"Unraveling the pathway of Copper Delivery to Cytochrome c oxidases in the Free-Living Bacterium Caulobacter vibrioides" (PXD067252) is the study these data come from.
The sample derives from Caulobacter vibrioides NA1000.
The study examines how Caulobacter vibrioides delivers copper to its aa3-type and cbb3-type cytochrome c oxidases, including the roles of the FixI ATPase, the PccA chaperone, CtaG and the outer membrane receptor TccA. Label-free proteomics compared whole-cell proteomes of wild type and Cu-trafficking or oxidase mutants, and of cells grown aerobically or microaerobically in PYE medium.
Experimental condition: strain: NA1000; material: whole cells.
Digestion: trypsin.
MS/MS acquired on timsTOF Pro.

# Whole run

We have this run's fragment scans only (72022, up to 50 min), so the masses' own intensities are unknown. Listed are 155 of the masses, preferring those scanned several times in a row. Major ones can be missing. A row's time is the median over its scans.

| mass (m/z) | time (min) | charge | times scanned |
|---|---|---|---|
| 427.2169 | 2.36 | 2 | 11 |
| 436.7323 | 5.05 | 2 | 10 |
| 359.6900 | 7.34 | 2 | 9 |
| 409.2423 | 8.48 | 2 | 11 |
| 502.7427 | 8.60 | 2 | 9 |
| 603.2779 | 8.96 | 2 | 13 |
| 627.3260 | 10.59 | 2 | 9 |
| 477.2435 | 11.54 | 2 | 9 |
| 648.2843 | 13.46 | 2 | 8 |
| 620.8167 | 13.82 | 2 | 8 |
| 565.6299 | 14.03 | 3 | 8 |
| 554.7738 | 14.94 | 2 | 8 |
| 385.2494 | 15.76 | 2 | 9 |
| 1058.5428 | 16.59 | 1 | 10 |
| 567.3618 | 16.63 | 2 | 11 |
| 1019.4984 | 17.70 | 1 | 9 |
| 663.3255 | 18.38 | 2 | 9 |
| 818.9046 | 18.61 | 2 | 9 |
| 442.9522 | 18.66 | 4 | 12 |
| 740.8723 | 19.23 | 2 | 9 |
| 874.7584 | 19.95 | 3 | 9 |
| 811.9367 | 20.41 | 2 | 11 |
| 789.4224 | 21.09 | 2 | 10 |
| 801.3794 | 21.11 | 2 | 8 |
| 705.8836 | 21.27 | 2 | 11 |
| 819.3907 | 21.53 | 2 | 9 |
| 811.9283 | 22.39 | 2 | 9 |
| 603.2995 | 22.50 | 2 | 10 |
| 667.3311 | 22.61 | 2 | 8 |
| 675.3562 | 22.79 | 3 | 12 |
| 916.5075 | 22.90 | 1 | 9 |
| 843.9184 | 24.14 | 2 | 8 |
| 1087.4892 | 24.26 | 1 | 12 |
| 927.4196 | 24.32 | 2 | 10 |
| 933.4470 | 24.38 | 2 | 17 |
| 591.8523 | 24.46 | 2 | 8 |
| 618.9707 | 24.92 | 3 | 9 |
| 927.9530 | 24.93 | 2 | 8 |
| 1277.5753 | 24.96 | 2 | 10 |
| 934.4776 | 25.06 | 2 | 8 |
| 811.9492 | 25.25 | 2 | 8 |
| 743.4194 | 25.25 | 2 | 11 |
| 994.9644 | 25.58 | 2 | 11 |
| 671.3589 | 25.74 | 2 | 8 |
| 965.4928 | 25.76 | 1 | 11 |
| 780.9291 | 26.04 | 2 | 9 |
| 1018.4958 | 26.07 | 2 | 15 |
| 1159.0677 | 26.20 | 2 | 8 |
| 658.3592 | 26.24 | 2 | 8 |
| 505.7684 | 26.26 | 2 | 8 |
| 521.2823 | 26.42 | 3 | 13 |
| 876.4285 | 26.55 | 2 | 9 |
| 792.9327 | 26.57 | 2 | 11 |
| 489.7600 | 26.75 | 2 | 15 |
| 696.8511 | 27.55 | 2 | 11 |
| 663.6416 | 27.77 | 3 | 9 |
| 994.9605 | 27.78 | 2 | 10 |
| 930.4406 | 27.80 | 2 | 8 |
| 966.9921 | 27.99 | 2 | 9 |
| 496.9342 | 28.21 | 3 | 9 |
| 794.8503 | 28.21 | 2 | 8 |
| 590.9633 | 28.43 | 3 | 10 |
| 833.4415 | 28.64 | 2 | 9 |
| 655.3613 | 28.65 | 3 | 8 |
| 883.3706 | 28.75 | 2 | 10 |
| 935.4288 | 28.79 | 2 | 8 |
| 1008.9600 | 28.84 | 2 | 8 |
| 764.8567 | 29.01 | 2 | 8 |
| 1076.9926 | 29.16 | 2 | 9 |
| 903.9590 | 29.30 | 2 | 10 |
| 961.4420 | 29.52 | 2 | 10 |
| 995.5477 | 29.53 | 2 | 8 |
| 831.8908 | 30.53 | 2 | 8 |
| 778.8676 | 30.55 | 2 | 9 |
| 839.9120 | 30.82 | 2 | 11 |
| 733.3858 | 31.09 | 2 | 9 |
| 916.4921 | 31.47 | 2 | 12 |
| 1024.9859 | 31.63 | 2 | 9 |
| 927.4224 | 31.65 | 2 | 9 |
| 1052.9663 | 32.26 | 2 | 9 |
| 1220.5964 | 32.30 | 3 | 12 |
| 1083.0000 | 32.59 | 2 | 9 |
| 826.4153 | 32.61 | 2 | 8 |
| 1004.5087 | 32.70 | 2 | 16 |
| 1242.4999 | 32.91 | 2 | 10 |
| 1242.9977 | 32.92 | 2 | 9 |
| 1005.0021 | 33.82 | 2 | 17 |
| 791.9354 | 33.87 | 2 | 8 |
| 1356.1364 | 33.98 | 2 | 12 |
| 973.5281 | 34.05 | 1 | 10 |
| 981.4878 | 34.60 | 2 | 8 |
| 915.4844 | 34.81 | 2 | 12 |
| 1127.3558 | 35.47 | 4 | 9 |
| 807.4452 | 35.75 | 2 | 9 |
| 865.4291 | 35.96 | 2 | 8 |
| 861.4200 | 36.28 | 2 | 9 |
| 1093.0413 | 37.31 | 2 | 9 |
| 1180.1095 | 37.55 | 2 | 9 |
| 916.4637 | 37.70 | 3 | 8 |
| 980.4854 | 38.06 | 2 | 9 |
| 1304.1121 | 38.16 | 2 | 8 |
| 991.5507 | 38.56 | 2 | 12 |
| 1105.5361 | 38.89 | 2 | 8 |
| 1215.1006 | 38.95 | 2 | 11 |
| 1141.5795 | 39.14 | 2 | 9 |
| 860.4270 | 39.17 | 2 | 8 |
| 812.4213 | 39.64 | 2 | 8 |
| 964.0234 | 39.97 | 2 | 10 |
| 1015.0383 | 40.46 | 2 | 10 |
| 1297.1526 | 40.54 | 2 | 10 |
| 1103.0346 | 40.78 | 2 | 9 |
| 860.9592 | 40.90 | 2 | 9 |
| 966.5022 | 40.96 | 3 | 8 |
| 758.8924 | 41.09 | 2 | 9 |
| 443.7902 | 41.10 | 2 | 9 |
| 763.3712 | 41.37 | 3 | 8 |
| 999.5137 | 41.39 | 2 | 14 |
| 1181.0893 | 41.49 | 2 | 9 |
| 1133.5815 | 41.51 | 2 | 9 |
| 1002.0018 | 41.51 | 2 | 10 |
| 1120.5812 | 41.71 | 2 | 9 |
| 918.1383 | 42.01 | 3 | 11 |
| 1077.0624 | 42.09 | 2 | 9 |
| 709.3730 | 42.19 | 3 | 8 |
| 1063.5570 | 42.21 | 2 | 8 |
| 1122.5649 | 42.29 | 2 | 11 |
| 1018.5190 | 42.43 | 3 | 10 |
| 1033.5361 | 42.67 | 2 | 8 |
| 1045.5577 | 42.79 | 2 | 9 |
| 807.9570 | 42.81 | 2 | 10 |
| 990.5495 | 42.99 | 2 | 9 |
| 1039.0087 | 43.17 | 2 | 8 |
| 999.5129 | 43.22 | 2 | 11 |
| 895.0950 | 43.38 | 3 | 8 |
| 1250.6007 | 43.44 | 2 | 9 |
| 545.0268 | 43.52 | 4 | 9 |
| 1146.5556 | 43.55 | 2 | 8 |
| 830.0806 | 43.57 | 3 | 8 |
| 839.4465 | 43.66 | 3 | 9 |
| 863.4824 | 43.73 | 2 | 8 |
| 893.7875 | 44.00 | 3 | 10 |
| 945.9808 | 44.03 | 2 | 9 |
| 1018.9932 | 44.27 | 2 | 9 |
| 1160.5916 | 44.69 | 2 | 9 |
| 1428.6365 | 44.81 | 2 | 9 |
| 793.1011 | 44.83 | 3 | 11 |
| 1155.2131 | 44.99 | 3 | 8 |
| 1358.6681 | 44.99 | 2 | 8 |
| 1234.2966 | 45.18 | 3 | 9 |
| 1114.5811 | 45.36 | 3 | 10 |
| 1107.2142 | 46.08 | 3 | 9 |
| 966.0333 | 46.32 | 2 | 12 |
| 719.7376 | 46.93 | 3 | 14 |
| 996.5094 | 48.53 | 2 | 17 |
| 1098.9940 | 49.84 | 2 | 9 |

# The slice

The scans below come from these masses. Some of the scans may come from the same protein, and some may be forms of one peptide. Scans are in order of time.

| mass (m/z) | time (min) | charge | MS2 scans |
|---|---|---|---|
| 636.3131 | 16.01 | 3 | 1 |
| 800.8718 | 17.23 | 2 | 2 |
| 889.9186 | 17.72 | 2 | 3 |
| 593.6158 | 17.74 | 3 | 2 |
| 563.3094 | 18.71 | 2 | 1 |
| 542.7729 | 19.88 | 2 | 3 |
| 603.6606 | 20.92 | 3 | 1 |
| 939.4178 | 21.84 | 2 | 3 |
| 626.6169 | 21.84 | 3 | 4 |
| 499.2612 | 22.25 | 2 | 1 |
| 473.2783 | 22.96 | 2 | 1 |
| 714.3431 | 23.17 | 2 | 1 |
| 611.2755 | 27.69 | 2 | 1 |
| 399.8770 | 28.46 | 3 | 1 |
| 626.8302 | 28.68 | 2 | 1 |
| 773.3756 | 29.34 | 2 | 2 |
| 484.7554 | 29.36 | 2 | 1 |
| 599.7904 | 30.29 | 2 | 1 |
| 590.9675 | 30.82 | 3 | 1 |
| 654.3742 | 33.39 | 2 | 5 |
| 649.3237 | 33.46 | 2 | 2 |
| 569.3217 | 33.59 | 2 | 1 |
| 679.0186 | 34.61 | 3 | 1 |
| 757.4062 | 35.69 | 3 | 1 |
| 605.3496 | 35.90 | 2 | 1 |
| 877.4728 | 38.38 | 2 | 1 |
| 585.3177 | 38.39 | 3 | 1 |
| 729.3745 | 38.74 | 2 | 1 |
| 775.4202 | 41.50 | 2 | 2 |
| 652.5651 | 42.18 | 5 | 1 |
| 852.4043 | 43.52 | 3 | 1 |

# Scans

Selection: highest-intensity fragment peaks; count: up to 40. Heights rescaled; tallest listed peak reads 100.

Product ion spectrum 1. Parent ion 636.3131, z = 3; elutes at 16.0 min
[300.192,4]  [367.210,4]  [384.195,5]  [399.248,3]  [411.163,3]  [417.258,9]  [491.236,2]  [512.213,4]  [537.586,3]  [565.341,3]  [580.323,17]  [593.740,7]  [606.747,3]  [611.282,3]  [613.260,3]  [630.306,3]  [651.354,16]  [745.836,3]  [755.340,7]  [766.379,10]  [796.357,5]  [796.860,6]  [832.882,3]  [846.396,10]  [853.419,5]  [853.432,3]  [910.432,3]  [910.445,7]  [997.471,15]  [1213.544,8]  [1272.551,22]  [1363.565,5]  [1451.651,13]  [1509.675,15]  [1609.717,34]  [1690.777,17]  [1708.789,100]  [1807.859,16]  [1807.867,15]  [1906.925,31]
Assignment: VVVTGHTDTSGSDAYNRK, probability 99%
Protein: Peptidoglycan-associated outer membrane lipoprotein (CCNA_00784, A0A0H3C7T2)
Annotated peaks: 300.192 VVT internal | 399.248 y3-H2O | 411.163 GHTD internal | 417.258 y3 | 580.323 y4 | 630.306 precursor-H2O^3 | 651.354 y5 | 745.836 b15^2 | 766.379 y6 | 796.357 y15-H2O^2 | 796.860 y15-NH3^2 | 846.396 y16-NH3^2 | 853.419 y7 | 910.432 y8 | 910.445 b9 | 997.471 y9 | 1213.544 y11 | 1451.651 y13 | 1609.717 y15 | 1690.777 y16-H2O | 1708.789 y16 | 1807.859 y17 | 1906.925 precursor

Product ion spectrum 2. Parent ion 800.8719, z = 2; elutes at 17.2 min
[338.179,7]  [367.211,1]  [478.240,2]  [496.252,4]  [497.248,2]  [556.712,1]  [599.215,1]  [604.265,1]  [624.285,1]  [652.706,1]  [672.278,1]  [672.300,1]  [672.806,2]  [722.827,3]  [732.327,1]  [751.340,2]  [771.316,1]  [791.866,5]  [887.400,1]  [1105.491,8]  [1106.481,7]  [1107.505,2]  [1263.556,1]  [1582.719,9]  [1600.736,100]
Assignment: VGTHTPNGGTPEDYR, probability 90%
Protein: CRP-family transcription regulator (CCNA_01478, A0A0H3C6P7)
Annotated peaks: 338.179 y2 | 478.240 b5-H2O | 496.252 b5 | 672.300 y12^2 | 672.806 y12^2+i | 722.827 y13^2 | 751.340 y14^2 | 791.866 precursor-H2O^2 | 1105.491 y10 | 1263.556 b13 | 1600.736 precursor

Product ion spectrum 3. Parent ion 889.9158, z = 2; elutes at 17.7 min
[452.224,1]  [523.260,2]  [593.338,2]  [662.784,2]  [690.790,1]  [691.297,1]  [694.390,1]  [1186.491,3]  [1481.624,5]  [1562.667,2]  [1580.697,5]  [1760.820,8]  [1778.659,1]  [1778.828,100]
Against scan 1, this peptide measures about 128.10 Da lighter. Shifted by that mass: scan 1's y4 to 452.224 (y3 here), y5 to 523.260 (y4 here), y15 to 1481.624 (y14 here), y16 to 1580.697 (y15 here).
Assignment: VVVTGHTDTSGSDAYNR, probability 90%
Protein: Peptidoglycan-associated outer membrane lipoprotein (CCNA_00784, A0A0H3C7T2)
Annotated peaks: 452.224 y3 | 523.260 y4 | 593.338 b6 | 690.790 y13^2 | 691.297 y13^2+i | 694.390 b7 | 1186.491 y11 | 1481.624 y14 | 1562.667 y15-H2O | 1580.697 y15 | 1778.828 precursor

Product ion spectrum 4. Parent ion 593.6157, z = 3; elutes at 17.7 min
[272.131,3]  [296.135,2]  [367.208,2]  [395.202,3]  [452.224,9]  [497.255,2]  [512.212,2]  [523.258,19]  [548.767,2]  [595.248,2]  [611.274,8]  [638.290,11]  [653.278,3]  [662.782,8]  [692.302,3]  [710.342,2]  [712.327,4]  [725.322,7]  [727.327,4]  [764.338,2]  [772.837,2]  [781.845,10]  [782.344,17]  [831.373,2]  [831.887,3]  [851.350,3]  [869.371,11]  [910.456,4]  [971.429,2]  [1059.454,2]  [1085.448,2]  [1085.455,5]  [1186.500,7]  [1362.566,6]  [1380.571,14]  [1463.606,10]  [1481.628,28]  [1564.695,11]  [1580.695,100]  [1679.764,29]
Same neutral mass as scan 3, at another charge and at about the same time. Shared peaks include that scan's y3, y4, y11, y14 and y15.
Assignment: VVVTGHTDTSGSDAYNR, probability 99%
Protein: Peptidoglycan-associated outer membrane lipoprotein (CCNA_00784, A0A0H3C7T2)
Annotated peaks: 296.135 TGH internal | 395.202 VTGH internal | 452.224 y3 | 523.258 y4 | 638.290 y5 | 653.278 y12-H2O^2 | 725.322 y6 | 764.338 y7-H2O | 781.845 y15-H2O^2 | 782.344 y7 | 831.373 y16-H2O^2 | 869.371 y8 | 910.456 b9 | 1085.448 y10 | 1186.500 y11 | 1362.566 y13-H2O | 1380.571 y13 | 1463.606 y14-H2O | 1481.628 y14 | 1580.695 y15 | 1679.764 y16

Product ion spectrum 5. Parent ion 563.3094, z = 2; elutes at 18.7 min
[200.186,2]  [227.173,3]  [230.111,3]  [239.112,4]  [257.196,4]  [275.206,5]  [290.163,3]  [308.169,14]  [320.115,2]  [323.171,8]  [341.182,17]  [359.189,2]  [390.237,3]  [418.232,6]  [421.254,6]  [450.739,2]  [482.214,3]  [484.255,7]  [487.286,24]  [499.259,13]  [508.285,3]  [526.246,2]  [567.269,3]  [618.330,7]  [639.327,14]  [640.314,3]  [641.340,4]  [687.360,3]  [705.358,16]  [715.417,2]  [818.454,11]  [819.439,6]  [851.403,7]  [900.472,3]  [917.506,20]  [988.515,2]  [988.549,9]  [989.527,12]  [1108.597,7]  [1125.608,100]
Assignment: HAVISMPDKK, probability 99%
Protein: Acyl-acyl carrier protein synthetase (CCNA_01807, A0A0H3C7G6)
Annotated peaks: 257.196 y2-H2O | 275.206 y2 | 290.163 b3-H2O | 308.169 b3 | 341.182 PDK internal | 390.237 y3 | 421.254 b4 | 450.739 y8-NH3^2 | 487.286 y4 | 508.285 b5 | 618.330 y5 | 639.327 b6 | 687.360 y6-H2O | 705.358 y6 | 818.454 y7 | 851.403 b8 | 900.472 y8-NH3 | 917.506 y8 | 988.549 y9 | 1125.608 precursor

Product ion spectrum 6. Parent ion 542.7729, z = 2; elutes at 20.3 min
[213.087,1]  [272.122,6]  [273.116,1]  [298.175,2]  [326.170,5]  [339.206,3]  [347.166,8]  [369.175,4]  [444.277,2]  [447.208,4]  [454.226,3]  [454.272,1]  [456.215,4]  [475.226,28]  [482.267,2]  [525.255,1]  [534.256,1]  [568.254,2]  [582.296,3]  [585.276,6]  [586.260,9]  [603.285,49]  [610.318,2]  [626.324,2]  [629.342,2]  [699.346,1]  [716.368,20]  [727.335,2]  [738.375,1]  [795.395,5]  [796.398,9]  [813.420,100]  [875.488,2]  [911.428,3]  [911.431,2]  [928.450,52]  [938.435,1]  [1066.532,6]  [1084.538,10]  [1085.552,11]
Assignment: GVDPIQQGDR, probability 99%
Protein: Cell shape-determining protein MreC (mreC, B8H610)
Annotated peaks: 213.087 DP internal | 272.122 b3 | 273.116 y2-NH3 | 326.170 DPI internal | 347.166 y3 | 369.175 b4 | 454.226 DPIQ internal | 456.215 y8-NH3^2 | 475.226 y4 | 482.267 b5 | 534.256 precursor-NH3^2 | 585.276 y5-H2O | 586.260 y5-NH3 | 603.285 y5 | 610.318 b6 | 699.346 y6-NH3 | 716.368 y6 | 738.375 b7 | 795.395 b8 | 796.398 y7-NH3 | 813.420 y7 | 911.428 y8-NH3 | 928.450 y8 | 1084.538 precursor

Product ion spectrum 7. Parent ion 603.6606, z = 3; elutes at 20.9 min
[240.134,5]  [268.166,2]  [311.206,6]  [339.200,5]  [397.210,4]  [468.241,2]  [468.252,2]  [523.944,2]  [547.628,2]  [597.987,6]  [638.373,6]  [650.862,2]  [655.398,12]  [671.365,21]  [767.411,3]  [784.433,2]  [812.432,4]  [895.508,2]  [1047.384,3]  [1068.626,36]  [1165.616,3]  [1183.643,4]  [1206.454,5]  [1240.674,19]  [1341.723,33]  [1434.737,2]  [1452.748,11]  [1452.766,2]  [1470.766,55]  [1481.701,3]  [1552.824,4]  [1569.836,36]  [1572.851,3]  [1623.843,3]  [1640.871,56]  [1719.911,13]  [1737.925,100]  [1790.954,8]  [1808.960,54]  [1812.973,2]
Assignment: APAVETGDGVKEPLNRR, probability 99%
Protein: Peptidoglycan-associated outer membrane lipoprotein (CCNA_00784, A0A0H3C7T2)
Annotated peaks: 240.134 b3 | 268.166 PAV internal | 311.206 a4 | 339.200 b4 | 397.210 PAVE internal | 468.241 b5 | 547.628 y15^3 | 597.987 precursor-NH3^3 | 638.373 y5-NH3 | 655.398 y5 | 671.365 y12^2 | 767.411 y6-NH3 | 812.432 y15-NH3^2 | 895.508 y7-NH3 | 1068.626 y9 | 1183.643 y10 | 1240.674 y11 | 1341.723 y12 | 1452.748 y13-H2O | 1470.766 y13 | 1569.836 y14 | 1623.843 y15-NH3 | 1640.871 y15 | 1719.911 y16-H2O | 1737.925 y16 | 1808.960 precursor

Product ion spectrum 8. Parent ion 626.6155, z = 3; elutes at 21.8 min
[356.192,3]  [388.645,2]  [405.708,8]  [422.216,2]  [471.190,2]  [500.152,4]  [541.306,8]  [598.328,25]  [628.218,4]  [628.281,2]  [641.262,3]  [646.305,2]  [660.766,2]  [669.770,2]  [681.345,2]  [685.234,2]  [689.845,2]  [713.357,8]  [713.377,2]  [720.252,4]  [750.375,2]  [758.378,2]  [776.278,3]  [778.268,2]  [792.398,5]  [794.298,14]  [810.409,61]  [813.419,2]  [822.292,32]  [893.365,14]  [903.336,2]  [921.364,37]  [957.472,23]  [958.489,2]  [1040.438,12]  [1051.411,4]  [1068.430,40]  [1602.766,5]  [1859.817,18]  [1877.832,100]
Assignment: C[Carbamidomethyl]DSHQGHVFPDGPAPTR, probability 99%
Protein: Peptide methionine sulfoxide reductase MsrB (msrB, B8GY23)
Annotated peaks: 356.192 y3-NH3 | 405.708 y8^2 | 422.216 QGHV internal | 500.152 b4 | 541.306 y5 | 598.328 y6 | 628.218 b5 | 685.234 b6 | 689.845 y13^2 | 713.357 y7 | 758.378 y14^2 | 792.398 y8-H2O | 794.298 a7 | 810.409 y8 | 822.292 b7 | 893.365 a8 | 921.364 b8 | 957.472 y9 | 1040.438 a9 | 1051.411 b9-NH3 | 1068.430 b9 | 1602.766 y15 | 1877.832 precursor

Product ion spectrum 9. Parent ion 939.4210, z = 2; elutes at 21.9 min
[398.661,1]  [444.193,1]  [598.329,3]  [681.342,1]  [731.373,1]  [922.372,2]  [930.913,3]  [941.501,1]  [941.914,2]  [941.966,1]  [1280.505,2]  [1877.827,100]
Assignment: C[Carbamidomethyl]DSHQGHVFPDGPAPTR, probability 60%
Protein: Peptide methionine sulfoxide reductase MsrB (msrB, B8GY23), if the peptide is right
Annotated peaks: 598.329 y6 | 681.342 y13-NH3^2 | 930.913 precursor-NH3^2 | 1280.505 b11 | 1877.827 precursor

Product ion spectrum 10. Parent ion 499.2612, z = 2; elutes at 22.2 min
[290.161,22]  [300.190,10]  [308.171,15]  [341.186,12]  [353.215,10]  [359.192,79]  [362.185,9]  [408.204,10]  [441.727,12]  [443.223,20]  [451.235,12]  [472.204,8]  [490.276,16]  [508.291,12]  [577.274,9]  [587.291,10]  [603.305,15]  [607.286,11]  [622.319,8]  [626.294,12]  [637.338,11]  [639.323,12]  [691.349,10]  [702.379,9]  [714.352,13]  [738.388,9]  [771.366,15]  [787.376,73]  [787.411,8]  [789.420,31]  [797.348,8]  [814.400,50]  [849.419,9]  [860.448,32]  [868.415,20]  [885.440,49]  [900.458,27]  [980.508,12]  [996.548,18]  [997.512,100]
Relative to scan 5, the neutral mass is about 128.10 Da lighter. The peaks in common include scan 5's b3, b5 and b6. Shifted by that mass: that scan's y4 to 359.192 (y3 here), y6 to 577.274 (y5 here), y8 to 789.420 (y7 here), y9 to 860.448 (y8 here).
Assignment: HAVISMPDK, probability 99%
Protein: Acyl-acyl carrier protein synthetase (CCNA_01807, A0A0H3C7G6)
Annotated peaks: 290.161 b3-H2O | 300.190 VIS internal | 308.171 b3 | 341.186 y3-H2O | 359.192 y3 | 490.276 b5-H2O | 508.291 b5 | 577.274 y5 | 639.323 b6 | 789.420 y7 | 860.448 y8 | 997.512 precursor

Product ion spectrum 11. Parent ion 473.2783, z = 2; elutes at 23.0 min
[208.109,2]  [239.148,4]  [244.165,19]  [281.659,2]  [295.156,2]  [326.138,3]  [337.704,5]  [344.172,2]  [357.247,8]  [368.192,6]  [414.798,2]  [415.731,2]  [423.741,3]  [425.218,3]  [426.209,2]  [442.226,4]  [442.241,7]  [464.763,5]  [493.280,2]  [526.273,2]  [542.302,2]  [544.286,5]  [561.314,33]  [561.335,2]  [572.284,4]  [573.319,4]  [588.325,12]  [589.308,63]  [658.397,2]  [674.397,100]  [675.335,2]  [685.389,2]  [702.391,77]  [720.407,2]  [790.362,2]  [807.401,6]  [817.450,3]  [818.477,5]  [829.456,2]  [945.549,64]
Assignment: VREGFLPK, probability 95%
Protein: DUF1232 domain-containing protein (CCNA_00122, A0A0H3C3T9)
Annotated peaks: 239.148 b2-NH3 | 244.165 y2 | 295.156 b5^2 | 357.247 y3 | 368.192 b3-NH3 | 423.741 y7^2 | 425.218 b4-NH3 | 442.241 b4 | 464.763 precursor-NH3^2 | 561.314 a5 | 561.335 y5 | 572.284 b5-NH3 | 589.308 b5 | 674.397 a6 | 702.391 b6 | 829.456 y7-NH3 | 945.549 precursor

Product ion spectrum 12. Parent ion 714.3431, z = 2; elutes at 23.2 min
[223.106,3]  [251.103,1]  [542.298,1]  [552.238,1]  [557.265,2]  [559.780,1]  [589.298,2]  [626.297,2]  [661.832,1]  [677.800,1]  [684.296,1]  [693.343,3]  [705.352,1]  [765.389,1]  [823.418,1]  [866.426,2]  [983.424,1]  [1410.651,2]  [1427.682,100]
Assignment: SYFFTAHENRR, probability 60%
Protein: Cell shape-determining protein MreC (mreC, B8H610), if the peptide is right
Annotated peaks: 223.106 a2 | 251.103 b2 | 589.298 y9^2 | 661.832 y10-H2O^2 | 693.343 y5-H2O | 705.352 precursor-H2O^2 | 765.389 y6-NH3 | 866.426 y7-NH3 | 983.424 b8 | 1427.682 precursor

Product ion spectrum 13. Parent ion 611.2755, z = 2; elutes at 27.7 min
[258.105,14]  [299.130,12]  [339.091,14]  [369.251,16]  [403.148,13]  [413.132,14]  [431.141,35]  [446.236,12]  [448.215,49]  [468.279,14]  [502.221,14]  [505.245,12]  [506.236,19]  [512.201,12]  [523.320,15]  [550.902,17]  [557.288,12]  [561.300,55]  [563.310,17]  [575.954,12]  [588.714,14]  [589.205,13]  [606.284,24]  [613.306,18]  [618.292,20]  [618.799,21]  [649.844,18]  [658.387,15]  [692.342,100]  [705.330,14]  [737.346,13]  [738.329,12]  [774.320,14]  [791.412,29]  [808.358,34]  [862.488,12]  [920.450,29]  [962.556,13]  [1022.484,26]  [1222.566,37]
Assignment: DGEEVMLGDTR, probability 99%
Protein: Hydroxyacylglutathione hydrolase (gloB, A0A0H3C4Z8)
Annotated peaks: 403.148 a4 | 413.132 b4-H2O | 431.141 b4 | 448.215 y4 | 512.201 b5-H2O | 561.300 y5 | 692.342 y6 | 791.412 y7 | 920.450 y8

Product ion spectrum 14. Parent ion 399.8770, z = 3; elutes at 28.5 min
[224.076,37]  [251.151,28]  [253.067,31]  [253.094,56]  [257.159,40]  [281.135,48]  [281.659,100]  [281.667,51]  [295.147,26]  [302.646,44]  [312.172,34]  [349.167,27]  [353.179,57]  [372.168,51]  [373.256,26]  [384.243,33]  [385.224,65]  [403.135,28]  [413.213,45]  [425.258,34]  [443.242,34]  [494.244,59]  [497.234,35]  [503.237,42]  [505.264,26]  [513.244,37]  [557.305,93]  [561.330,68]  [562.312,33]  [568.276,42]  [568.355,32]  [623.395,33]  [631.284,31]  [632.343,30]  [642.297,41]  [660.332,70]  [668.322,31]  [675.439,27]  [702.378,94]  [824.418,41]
Assignment: LPYFDHIHR, probability 99%
Protein: Glycosyl transferase family protein (CCNA_00502, A0A0H3C700)
Annotated peaks: 281.667 y4^2 | 295.147 y2-NH3 | 312.172 y2 | 425.258 y3 | 494.244 y7^2 | 562.312 y4 | 660.332 y5-NH3 | 824.418 y6

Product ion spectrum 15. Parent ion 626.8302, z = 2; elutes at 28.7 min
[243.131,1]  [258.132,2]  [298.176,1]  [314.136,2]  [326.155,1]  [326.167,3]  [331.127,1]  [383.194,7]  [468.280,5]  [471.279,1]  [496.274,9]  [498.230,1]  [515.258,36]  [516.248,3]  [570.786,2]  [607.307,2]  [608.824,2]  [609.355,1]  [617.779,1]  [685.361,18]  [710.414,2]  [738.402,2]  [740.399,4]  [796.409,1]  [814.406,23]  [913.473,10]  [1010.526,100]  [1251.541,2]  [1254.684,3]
Assignment: IEPVEGIPEGGR, probability 90%
Protein: Acyl-acyl carrier protein synthetase (CCNA_01807, A0A0H3C7G6)
Annotated peaks: 243.131 b2 | 383.194 PVEG internal | 496.274 PVEGI internal | 498.230 y5-NH3 | 515.258 y5 | 607.307 b6-H2O | 685.361 y7 | 738.402 b7 | 814.406 y8 | 913.473 y9 | 1010.526 y10

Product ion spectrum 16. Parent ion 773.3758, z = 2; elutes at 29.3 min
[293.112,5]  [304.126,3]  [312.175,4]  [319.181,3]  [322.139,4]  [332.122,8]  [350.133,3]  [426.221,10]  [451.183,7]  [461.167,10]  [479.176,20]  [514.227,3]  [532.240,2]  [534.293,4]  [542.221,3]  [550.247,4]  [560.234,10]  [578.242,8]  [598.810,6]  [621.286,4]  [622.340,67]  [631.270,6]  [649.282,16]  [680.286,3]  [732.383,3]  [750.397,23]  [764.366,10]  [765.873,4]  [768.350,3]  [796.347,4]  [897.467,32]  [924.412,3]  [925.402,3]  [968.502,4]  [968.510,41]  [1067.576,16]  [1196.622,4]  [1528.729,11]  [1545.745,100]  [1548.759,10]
Assignment: EGYEVAFQPVNHR, probability 99%
Protein: Glycosyl transferase family protein (CCNA_00502, A0A0H3C700)
Annotated peaks: 293.112 YE internal | 312.175 y2 | 322.139 a3 | 332.122 b3-H2O | 350.133 b3 | 426.221 y3 | 451.183 a4 | 461.167 b4-H2O | 479.176 b4 | 534.293 y9^2 | 550.247 a5 | 560.234 b5-H2O | 578.242 b5 | 598.810 y10^2 | 621.286 a6 | 622.340 y5 | 631.270 b6-H2O | 649.282 b6 | 750.397 y6 | 764.366 precursor-H2O^2 | 768.350 a7 | 796.347 b7 | 897.467 y7 | 924.412 b8 | 968.510 y8 | 1067.576 y9 | 1196.622 y10 | 1545.745 precursor

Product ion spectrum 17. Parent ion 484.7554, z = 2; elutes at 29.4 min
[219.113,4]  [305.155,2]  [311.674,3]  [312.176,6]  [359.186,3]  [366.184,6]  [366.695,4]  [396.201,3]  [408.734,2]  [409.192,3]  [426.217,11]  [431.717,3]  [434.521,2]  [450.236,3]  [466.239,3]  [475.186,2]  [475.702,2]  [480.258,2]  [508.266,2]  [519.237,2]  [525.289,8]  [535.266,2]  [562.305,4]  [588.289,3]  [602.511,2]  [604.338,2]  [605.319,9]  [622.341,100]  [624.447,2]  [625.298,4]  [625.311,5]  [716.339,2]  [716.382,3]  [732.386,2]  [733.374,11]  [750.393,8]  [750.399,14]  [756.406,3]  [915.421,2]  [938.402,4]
Relative to scan 16, this peptide measures about 577.24 Da lighter. Shared peaks include scan 16's y2, y3, y5 and y6. Moved by the same mass: scan 16's b7 to 219.113 (b2 here).
Assignment: AFQPVNHR, probability 99%
Protein: Glycosyl transferase family protein (CCNA_00502, A0A0H3C700)
Annotated peaks: 219.113 b2 | 311.674 y5^2 | 312.176 y2 | 409.192 y3-NH3 | 426.217 y3 | 508.266 y4-NH3 | 525.289 y4 | 605.319 y5-NH3 | 622.341 y5 | 733.374 y6-NH3 | 750.399 y6

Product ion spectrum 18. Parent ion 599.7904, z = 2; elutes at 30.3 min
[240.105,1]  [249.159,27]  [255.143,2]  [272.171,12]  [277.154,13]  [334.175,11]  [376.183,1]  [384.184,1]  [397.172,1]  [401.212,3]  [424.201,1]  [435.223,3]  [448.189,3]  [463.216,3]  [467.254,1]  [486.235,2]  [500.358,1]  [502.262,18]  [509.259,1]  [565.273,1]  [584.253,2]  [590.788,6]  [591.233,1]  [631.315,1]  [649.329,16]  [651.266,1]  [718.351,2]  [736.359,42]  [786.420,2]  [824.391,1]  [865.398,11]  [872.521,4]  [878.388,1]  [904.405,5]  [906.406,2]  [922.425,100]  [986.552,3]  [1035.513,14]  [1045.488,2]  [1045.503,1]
Assignment: YLGESFTEPR, probability 99%
Protein: Lipopolysaccharide export system ATP-binding protein LptB (CCNA_03714, A0A0H3CCX7)
Annotated peaks: 249.159 a2 | 255.143 y2-NH3 | 272.171 y2 | 277.154 b2 | 334.175 b3 | 384.184 y3-NH3 | 401.212 y3 | 424.201 y7-H2O^2 | 435.223 a4 | 463.216 b4 | 502.262 y4 | 509.259 y9-H2O^2 | 590.788 precursor-H2O^2 | 631.315 y5-H2O | 649.329 y5 | 718.351 y6-H2O | 736.359 y6 | 865.398 y7 | 904.405 y8-H2O | 922.425 y8 | 1035.513 y9

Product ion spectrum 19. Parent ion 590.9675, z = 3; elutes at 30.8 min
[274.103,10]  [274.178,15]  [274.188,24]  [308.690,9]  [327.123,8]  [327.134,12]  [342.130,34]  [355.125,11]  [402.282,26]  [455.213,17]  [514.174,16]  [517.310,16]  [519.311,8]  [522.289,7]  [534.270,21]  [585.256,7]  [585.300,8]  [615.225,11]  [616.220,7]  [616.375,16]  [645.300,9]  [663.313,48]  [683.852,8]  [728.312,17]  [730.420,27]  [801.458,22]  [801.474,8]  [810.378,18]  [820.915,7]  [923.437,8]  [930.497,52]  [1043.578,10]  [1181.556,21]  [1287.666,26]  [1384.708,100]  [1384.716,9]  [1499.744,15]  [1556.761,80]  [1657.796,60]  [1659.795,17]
Assignment: LTGDPDEIEANVDKVR, probability 99%
Protein: Alkylphosphonate utilization operon protein PhnA (CCNA_03100, A0A0H3CBE6)
Annotated peaks: 274.103 TGD internal | 274.188 y2 | 308.690 y5^2 | 342.130 PDE internal | 402.282 y3 | 455.213 PDEI internal | 517.310 y4 | 522.289 y9^2 | 585.300 precursor-NH3^3 | 616.375 y5 | 683.852 y12-H2O^2 | 728.312 b7 | 730.420 y6 | 801.458 y7 | 930.497 y8 | 1043.578 y9 | 1287.666 y11 | 1384.708 y12 | 1499.744 y13 | 1556.761 y14 | 1657.796 y15

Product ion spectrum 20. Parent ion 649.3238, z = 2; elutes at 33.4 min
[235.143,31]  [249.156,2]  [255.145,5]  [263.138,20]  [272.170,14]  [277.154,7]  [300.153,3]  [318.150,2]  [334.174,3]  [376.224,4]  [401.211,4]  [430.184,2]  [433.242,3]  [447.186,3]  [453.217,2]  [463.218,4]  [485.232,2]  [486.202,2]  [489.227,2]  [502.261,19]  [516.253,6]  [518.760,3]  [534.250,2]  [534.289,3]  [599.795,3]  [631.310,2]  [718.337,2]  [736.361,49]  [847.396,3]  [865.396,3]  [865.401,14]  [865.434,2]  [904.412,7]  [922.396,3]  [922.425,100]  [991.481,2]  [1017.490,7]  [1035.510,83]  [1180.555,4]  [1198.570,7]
Relative to scan 18, this peptide measures about 99.07 Da heavier. The peaks in common include that scan's y2, y3, y4, y6, y7, y8 and y9. Shifted by that mass: that scan's b2 to 376.224 (b3 here), b3 to 433.242 (b4 here).
Assignment: VYLGESFTEPR, probability 99%
Protein: Lipopolysaccharide export system ATP-binding protein LptB (CCNA_03714, A0A0H3CCX7)
Annotated peaks: 235.143 a2 | 255.145 y2-NH3 | 263.138 b2 | 272.170 y2 | 277.154 YL internal | 300.153 LGE internal | 334.174 YLG internal | 376.224 b3 | 401.211 y3 | 433.242 b4 | 463.218 YLGE internal | 485.232 y4-NH3 | 502.261 y4 | 599.795 y10^2 | 631.310 b6-H2O | 736.361 y6 | 847.396 y7-H2O | 865.401 y7 | 904.412 y8-H2O | 922.425 y8 | 1017.490 y9-H2O | 1035.510 y9 | 1180.555 y10-H2O | 1198.570 y10

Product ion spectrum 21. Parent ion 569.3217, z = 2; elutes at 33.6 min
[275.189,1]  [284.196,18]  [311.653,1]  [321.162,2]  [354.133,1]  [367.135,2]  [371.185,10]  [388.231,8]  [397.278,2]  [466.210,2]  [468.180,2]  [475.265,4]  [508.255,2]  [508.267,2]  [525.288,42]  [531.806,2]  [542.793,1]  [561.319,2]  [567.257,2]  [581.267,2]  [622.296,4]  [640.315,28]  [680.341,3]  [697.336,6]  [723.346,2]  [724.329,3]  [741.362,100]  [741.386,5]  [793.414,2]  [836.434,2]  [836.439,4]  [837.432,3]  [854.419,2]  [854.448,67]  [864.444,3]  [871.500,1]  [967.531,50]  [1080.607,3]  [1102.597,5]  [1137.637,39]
Assignment: GILITDHNVR, probability 99%
Protein: Lipopolysaccharide export system ATP-binding protein LptB (CCNA_03714, A0A0H3CCX7)
Annotated peaks: 284.196 b3 | 311.653 y5-H2O^2 | 367.135 DHN internal | 371.185 y6^2 | 388.231 y3 | 397.278 b4 | 468.180 TDHN internal | 475.265 y8-H2O^2 | 508.267 y4-NH3 | 525.288 y4 | 531.806 y9-H2O^2 | 622.296 y5-H2O | 640.315 y5 | 723.346 y6-H2O | 724.329 y6-NH3 | 741.362 y6 | 836.439 y7-H2O | 837.432 y7-NH3 | 854.448 y7 | 864.444 b8 | 967.531 y8 | 1080.607 y9 | 1137.637 precursor

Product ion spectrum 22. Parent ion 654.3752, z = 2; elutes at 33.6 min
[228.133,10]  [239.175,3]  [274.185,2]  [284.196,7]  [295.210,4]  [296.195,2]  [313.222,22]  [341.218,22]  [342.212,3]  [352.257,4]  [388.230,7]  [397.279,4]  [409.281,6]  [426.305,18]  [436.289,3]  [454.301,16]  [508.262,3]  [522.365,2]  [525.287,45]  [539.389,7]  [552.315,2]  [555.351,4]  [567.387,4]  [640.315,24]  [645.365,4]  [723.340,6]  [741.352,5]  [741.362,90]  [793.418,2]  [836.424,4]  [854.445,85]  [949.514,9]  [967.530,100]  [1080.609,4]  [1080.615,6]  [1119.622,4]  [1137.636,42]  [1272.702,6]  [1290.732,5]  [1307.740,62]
Relative to scan 21, the neutral mass is about 170.11 Da heavier. Recurring here: that scan's y3, y4, y5, y6, y7, y8 and y9. Moved by the same mass: that scan's b3 to 454.301 (b5 here), b4 to 567.387 (b6 here).
Assignment: GIGILITDHNVR, probability 99%
Protein: Lipopolysaccharide export system ATP-binding protein LptB (CCNA_03714, A0A0H3CCX7)
Annotated peaks: 228.133 b3 | 274.185 y2 | 284.196 IGI internal | 313.222 a4 | 341.218 b4 | 388.230 y3 | 397.279 IGIL internal | 426.305 a5 | 436.289 b5-H2O | 454.301 b5 | 508.262 y4-NH3 | 525.287 y4 | 539.389 a6 | 567.387 b6 | 640.315 y5 | 645.365 precursor-H2O^2 | 741.362 y6 | 854.445 y7 | 949.514 y8-H2O | 967.530 y8 | 1080.615 y9 | 1119.622 y10-H2O | 1137.636 y10 | 1307.740 precursor

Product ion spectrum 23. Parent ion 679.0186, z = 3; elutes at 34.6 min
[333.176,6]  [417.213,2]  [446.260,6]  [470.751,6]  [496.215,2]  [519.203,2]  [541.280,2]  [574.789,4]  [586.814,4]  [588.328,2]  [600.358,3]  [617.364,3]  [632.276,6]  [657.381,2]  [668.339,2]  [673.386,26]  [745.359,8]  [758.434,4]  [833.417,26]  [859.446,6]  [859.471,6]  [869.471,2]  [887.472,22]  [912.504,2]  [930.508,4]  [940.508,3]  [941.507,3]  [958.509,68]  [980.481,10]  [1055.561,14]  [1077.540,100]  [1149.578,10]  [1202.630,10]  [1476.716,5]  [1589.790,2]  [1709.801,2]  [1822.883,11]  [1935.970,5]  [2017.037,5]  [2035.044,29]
Assignment: VLLHHGTEAPFC[Carbamidomethyl]GGLLGEK, probability 99%
Protein: Peptide methionine sulfoxide reductase MsrB (msrB, B8GY23)
Annotated peaks: 333.176 y3 | 417.213 y8^2 | 446.260 y4 | 470.751 b9-H2O^2 | 519.203 PFC[Carbamidomethyl]GG internal | 574.789 y11^2 | 600.358 b5 | 657.381 b6 | 673.386 y7 | 758.434 b7 | 833.417 y8 | 859.471 a8 | 887.472 b8 | 930.508 a9 | 958.509 b9 | 980.481 y9 | 1055.561 b10 | 1077.540 y10 | 1202.630 b11 | 1476.716 b14 | 1589.790 b15 | 1709.801 y16 | 1822.883 y17 | 1935.970 y18 | 2035.044 precursor

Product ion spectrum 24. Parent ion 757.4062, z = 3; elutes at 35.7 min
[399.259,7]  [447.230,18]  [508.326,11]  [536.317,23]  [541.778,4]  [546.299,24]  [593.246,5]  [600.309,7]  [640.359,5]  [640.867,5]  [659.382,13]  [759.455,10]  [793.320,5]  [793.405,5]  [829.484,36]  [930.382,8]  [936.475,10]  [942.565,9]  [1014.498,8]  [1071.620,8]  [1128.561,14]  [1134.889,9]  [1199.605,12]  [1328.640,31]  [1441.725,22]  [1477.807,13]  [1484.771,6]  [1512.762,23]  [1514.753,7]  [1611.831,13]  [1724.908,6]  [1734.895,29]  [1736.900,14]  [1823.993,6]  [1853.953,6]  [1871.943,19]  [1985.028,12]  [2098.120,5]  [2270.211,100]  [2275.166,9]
Assignment: TAIIHPC[Carbamidomethyl]PTHAELAVLVGSQR, probability 99%
Protein: CRP-family transcription regulator (CCNA_01478, A0A0H3C6P7)
Annotated peaks: 399.259 b4 | 447.230 y4 | 508.326 a5 | 536.317 b5 | 546.299 y5 | 593.246 PC[Carbamidomethyl]PTH internal | 600.309 b11^2 | 640.359 y12^2 | 640.867 y12^2+i | 659.382 y6 | 793.405 b7 | 829.484 y8 | 936.475 y17^2 | 942.565 y9 | 1071.620 y10 | 1128.561 b10 | 1199.605 b11 | 1328.640 b12 | 1441.725 b13 | 1477.807 y14 | 1484.771 a14 | 1512.762 b14 | 1611.831 b15 | 1724.908 b16 | 1734.895 y16 | 1823.993 b17 | 1853.953 y17-H2O | 1871.943 y17 | 1985.028 y18 | 2098.120 y19 | 2270.211 precursor

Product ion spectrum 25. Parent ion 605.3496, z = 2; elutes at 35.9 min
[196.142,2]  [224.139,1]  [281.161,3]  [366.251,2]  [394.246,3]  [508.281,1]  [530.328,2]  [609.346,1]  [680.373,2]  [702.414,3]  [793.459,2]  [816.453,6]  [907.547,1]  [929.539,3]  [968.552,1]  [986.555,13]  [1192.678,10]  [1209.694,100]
Assignment: unidentified

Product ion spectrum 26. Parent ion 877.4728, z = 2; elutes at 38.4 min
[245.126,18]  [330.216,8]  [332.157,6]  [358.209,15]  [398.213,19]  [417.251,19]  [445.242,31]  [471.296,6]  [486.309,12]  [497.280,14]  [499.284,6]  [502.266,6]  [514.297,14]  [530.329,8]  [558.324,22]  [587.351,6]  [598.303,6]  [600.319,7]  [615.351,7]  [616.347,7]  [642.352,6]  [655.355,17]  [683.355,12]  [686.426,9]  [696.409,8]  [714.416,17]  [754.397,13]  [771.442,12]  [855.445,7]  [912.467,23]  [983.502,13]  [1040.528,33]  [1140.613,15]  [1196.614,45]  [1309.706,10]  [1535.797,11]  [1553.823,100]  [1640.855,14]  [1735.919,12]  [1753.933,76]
Assignment: LSPFIGVGAGTAWVHNK, probability 99%
Protein: Peptidoglycan-associated outer membrane lipoprotein (CCNA_00784, A0A0H3C7T2)
Annotated peaks: 245.126 PF internal | 332.157 SPF internal | 358.209 PFI internal | 398.213 y3 | 417.251 a4 | 445.242 b4 | 497.280 y4 | 514.297 PFIGV internal | 530.329 a5 | 558.324 b5 | 587.351 a6 | 615.351 b6 | 655.355 y13^2 | 683.355 y5 | 686.426 a7 | 696.409 b7-H2O | 714.416 b7 | 754.397 y6 | 771.442 b8 | 855.445 y7 | 912.467 y8 | 983.502 y9 | 1040.528 y10 | 1196.614 y12 | 1309.706 y13 | 1535.797 y15-H2O | 1553.823 y15 | 1640.855 y16 | 1753.933 precursor

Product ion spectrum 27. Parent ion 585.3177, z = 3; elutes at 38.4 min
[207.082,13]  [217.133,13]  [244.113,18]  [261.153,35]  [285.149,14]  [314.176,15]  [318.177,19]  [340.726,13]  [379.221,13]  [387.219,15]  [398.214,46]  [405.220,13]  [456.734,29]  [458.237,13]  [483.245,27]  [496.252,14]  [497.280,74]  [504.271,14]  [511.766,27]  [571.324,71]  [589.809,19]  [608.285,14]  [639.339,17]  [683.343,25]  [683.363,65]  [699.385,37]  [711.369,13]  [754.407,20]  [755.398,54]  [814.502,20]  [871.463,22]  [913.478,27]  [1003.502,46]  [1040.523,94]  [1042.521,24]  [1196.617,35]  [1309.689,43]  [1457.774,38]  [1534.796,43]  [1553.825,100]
The same neutral mass as scan 26, at another charge and at about the same time. Recurring here: scan 26's y3, y4, y5, y6, y10, y12, y13 and y15.
Assignment: LSPFIGVGAGTAWVHNK, probability 99%
Protein: Peptidoglycan-associated outer membrane lipoprotein (CCNA_00784, A0A0H3C7T2)
Annotated peaks: 261.153 y2 | 398.214 y3 | 456.734 y8^2 | 458.237 TAWV internal | 483.245 y9-H2O^2 | 497.280 y4 | 511.766 y10-H2O^2 | 571.324 PFIGVG internal | 589.809 y12-H2O^2 | 683.363 y5 | 754.407 y6 | 1040.523 y10 | 1196.617 y12 | 1309.689 y13 | 1553.825 y15

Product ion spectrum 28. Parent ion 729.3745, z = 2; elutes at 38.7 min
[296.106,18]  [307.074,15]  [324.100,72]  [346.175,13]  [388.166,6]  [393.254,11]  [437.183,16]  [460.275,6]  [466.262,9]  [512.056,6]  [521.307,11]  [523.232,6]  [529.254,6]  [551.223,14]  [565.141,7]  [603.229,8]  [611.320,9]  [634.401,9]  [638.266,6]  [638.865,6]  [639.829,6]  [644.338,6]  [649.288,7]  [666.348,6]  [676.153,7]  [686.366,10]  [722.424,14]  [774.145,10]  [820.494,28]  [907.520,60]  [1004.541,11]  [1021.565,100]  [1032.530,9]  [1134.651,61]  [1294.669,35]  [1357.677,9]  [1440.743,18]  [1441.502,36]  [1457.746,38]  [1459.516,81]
Assignment: YC[Carbamidomethyl]INSVSLQFVK, probability 99%
Protein: Peptide methionine sulfoxide reductase MsrB (msrB, B8GY23)
Annotated peaks: 296.106 a2 | 324.100 b2 | 388.166 C[Carbamidomethyl]IN internal | 393.254 y3 | 437.183 b3 | 521.307 y4 | 523.232 a4 | 551.223 b4 | 634.401 y5 | 638.266 b5 | 820.494 y7 | 907.520 y8 | 1004.541 y9-NH3 | 1021.565 y9 | 1134.651 y10 | 1294.669 y11 | 1457.746 precursor

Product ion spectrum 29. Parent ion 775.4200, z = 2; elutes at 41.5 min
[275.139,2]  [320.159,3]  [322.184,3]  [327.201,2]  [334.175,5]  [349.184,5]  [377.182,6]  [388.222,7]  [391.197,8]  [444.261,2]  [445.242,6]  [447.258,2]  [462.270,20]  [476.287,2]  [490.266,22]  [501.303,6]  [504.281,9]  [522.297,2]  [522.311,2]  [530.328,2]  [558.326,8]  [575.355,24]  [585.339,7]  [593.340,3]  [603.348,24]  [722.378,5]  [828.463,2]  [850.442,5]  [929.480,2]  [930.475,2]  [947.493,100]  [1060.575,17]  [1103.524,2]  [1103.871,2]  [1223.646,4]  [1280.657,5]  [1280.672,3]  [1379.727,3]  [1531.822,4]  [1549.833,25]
Assignment: LGVGYLPQEASIFR, probability 99%
Protein: Lipopolysaccharide export system ATP-binding protein LptB (CCNA_03714, A0A0H3CCX7)
Annotated peaks: 320.159 VGY internal | 322.184 y2 | 327.201 b4 | 334.175 GYL internal | 377.182 GVGY internal | 462.270 a5 | 490.266 b5 | 522.297 y4 | 575.355 a6 | 585.339 b6-H2O | 593.340 y5 | 603.348 b6 | 722.378 y6 | 828.463 b8 | 850.442 y7 | 929.480 y8-H2O | 930.475 y8-NH3 | 947.493 y8 | 1060.575 y9 | 1223.646 y10 | 1280.657 y11 | 1379.727 y12 | 1549.833 precursor

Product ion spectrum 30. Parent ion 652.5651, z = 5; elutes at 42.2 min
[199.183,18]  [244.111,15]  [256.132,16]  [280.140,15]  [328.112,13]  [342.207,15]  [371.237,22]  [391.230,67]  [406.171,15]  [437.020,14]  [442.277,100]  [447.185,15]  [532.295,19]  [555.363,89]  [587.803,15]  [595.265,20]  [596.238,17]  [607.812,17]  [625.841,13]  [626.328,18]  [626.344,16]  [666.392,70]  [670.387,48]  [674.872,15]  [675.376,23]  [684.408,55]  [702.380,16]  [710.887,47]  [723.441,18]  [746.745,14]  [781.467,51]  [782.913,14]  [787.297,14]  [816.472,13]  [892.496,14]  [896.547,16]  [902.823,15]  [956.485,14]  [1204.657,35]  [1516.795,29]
Assignment: LILVTDRHDADVAPLVAHAQTIGAPELAVPR, probability 90%
Protein: Acyl-acyl carrier protein synthetase (CCNA_01807, A0A0H3C7G6)
Annotated peaks: 199.183 a2 | 280.140 AHA internal | 371.237 y3 | 391.230 y7^2 | 442.277 y4 | 532.295 b9^2 | 555.363 y5 | 626.344 y12^2 | 666.392 y6-H2O | 674.872 b12^2 | 675.376 b12^2+i | 684.408 y6 | 781.467 y7 | 892.496 y9-NH3 | 1516.795 b14

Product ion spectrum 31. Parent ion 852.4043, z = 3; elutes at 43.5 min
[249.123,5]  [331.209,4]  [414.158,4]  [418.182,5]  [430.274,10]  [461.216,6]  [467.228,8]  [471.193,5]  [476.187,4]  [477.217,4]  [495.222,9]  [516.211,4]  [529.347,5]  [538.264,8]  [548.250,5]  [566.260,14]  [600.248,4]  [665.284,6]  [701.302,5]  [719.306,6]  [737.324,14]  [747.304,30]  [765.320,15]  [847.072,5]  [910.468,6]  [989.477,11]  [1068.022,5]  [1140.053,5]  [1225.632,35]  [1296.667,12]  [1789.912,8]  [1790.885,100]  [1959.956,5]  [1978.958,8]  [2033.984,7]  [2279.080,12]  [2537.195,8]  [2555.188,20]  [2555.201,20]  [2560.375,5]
Assignment: FESGTGWPSFYAPFAEDHVVGVR, probability 90%
Protein: Peptide methionine sulfoxide reductase MsrB (msrB, B8GY23)
Annotated peaks: 249.123 a2 | 331.209 y3 | 430.274 y4 | 495.222 PSFY internal | 529.347 y5 | 566.260 PSFYA internal | 737.324 a7 | 747.304 b7-H2O | 765.320 b7 | 910.468 y8 | 1068.022 y19^2 | 1140.053 y21^2 | 1225.632 y11 | 1296.667 y12 | 1790.885 y16 | 1959.956 y17-NH3 | 2033.984 y18 | 2279.080 y21 | 2555.201 precursor

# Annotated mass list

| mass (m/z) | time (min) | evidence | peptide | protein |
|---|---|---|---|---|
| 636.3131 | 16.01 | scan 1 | VVVTGHTDTSGSDAYNRK | Peptidoglycan-associated outer membrane lipoprotein (A0A0H3C7T2) |
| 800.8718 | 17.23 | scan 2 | VGTHTPNGGTPEDYR | CRP-family transcription regulator (A0A0H3C6P7) |
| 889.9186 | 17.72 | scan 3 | VVVTGHTDTSGSDAYNR | Peptidoglycan-associated outer membrane lipoprotein (A0A0H3C7T2) |
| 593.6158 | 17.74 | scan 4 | VVVTGHTDTSGSDAYNR | Peptidoglycan-associated outer membrane lipoprotein (A0A0H3C7T2) |
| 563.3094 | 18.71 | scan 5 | HAVISMPDKK | Acyl-acyl carrier protein synthetase (A0A0H3C7G6) |
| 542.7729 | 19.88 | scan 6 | GVDPIQQGDR | mreC |
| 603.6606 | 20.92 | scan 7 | APAVETGDGVKEPLNRR | Peptidoglycan-associated outer membrane lipoprotein (A0A0H3C7T2) |
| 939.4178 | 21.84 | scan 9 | C[Carbamidomethyl]DSHQGHVFPDGPAPTR (uncertain) | msrB, if the peptide is right |
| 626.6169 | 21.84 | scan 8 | C[Carbamidomethyl]DSHQGHVFPDGPAPTR | msrB |
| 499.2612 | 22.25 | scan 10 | HAVISMPDK | Acyl-acyl carrier protein synthetase (A0A0H3C7G6) |
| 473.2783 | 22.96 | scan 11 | VREGFLPK | DUF1232 domain-containing protein (A0A0H3C3T9) |
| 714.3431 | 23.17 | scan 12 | SYFFTAHENRR (uncertain) | mreC, if the peptide is right |
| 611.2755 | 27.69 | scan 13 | DGEEVMLGDTR | gloB |
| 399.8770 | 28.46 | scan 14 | LPYFDHIHR | Glycosyl transferase family protein (A0A0H3C700) |
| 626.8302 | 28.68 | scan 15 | IEPVEGIPEGGR | Acyl-acyl carrier protein synthetase (A0A0H3C7G6) |
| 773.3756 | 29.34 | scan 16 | EGYEVAFQPVNHR | Glycosyl transferase family protein (A0A0H3C700) |
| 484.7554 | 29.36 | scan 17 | AFQPVNHR | Glycosyl transferase family protein (A0A0H3C700) |
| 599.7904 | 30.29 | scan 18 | YLGESFTEPR | Lipopolysaccharide export system ATP-binding protein LptB (A0A0H3CCX7) |
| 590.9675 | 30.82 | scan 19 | LTGDPDEIEANVDKVR | Alkylphosphonate utilization operon protein PhnA (A0A0H3CBE6) |
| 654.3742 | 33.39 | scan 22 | GIGILITDHNVR | Lipopolysaccharide export system ATP-binding protein LptB (A0A0H3CCX7) |
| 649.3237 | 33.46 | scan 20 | VYLGESFTEPR | Lipopolysaccharide export system ATP-binding protein LptB (A0A0H3CCX7) |
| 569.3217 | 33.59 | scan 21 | GILITDHNVR | Lipopolysaccharide export system ATP-binding protein LptB (A0A0H3CCX7) |
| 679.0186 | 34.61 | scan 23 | VLLHHGTEAPFC[Carbamidomethyl]GGLLGEK | msrB |
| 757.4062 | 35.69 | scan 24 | TAIIHPC[Carbamidomethyl]PTHAELAVLVGSQR | CRP-family transcription regulator (A0A0H3C6P7) |
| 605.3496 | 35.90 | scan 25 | unlabelled | - |
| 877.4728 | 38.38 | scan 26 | LSPFIGVGAGTAWVHNK | Peptidoglycan-associated outer membrane lipoprotein (A0A0H3C7T2) |
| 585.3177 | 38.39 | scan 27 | LSPFIGVGAGTAWVHNK | Peptidoglycan-associated outer membrane lipoprotein (A0A0H3C7T2) |
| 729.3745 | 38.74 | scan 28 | YC[Carbamidomethyl]INSVSLQFVK | msrB |
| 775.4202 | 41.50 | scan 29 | LGVGYLPQEASIFR | Lipopolysaccharide export system ATP-binding protein LptB (A0A0H3CCX7) |
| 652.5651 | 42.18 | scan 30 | LILVTDRHDADVAPLVAHAQTIGAPELAVPR | Acyl-acyl carrier protein synthetase (A0A0H3C7G6) |
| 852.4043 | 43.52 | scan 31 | FESGTGWPSFYAPFAEDHVVGVR | msrB |

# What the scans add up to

- Scans 1, 3, 4, 7, 26 and 27: 4 peptides of Peptidoglycan-associated outer membrane lipoprotein (CCNA_00784, A0A0H3C7T2). These scans cover residues 144-160, 334-351 and 383-399 of its 407 residues.
- Scans 2 and 24: 2 peptides of CRP-family transcription regulator (CCNA_01478, A0A0H3C6P7). These scans cover residues 11-25 and 186-206 of its 248 residues.
- Scans 5, 10, 15 and 30: 4 peptides of Acyl-acyl carrier protein synthetase (CCNA_01807, A0A0H3C7G6). These scans cover residues 354-365, 441-450 and 455-485 of its 517 residues.
- Scans 8, 23, 28 and 31: 4 peptides of Peptide methionine sulfoxide reductase MsrB (msrB, B8GY23). These scans cover residues 36-54, 75-97, 113-129 and 132-143 of its 159 residues. Scan 9 may belong here too.
- Scans 14, 16 and 17: 3 peptides of Glycosyl transferase family protein (CCNA_00502, A0A0H3C700). These scans cover residues 175-183 and 192-204 of its 245 residues.
- Scans 18, 20, 21, 22 and 29: 5 peptides of Lipopolysaccharide export system ATP-binding protein LptB (CCNA_03714, A0A0H3CCX7). These scans cover residues 85-98, 193-204 and 239-249 of its 252 residues.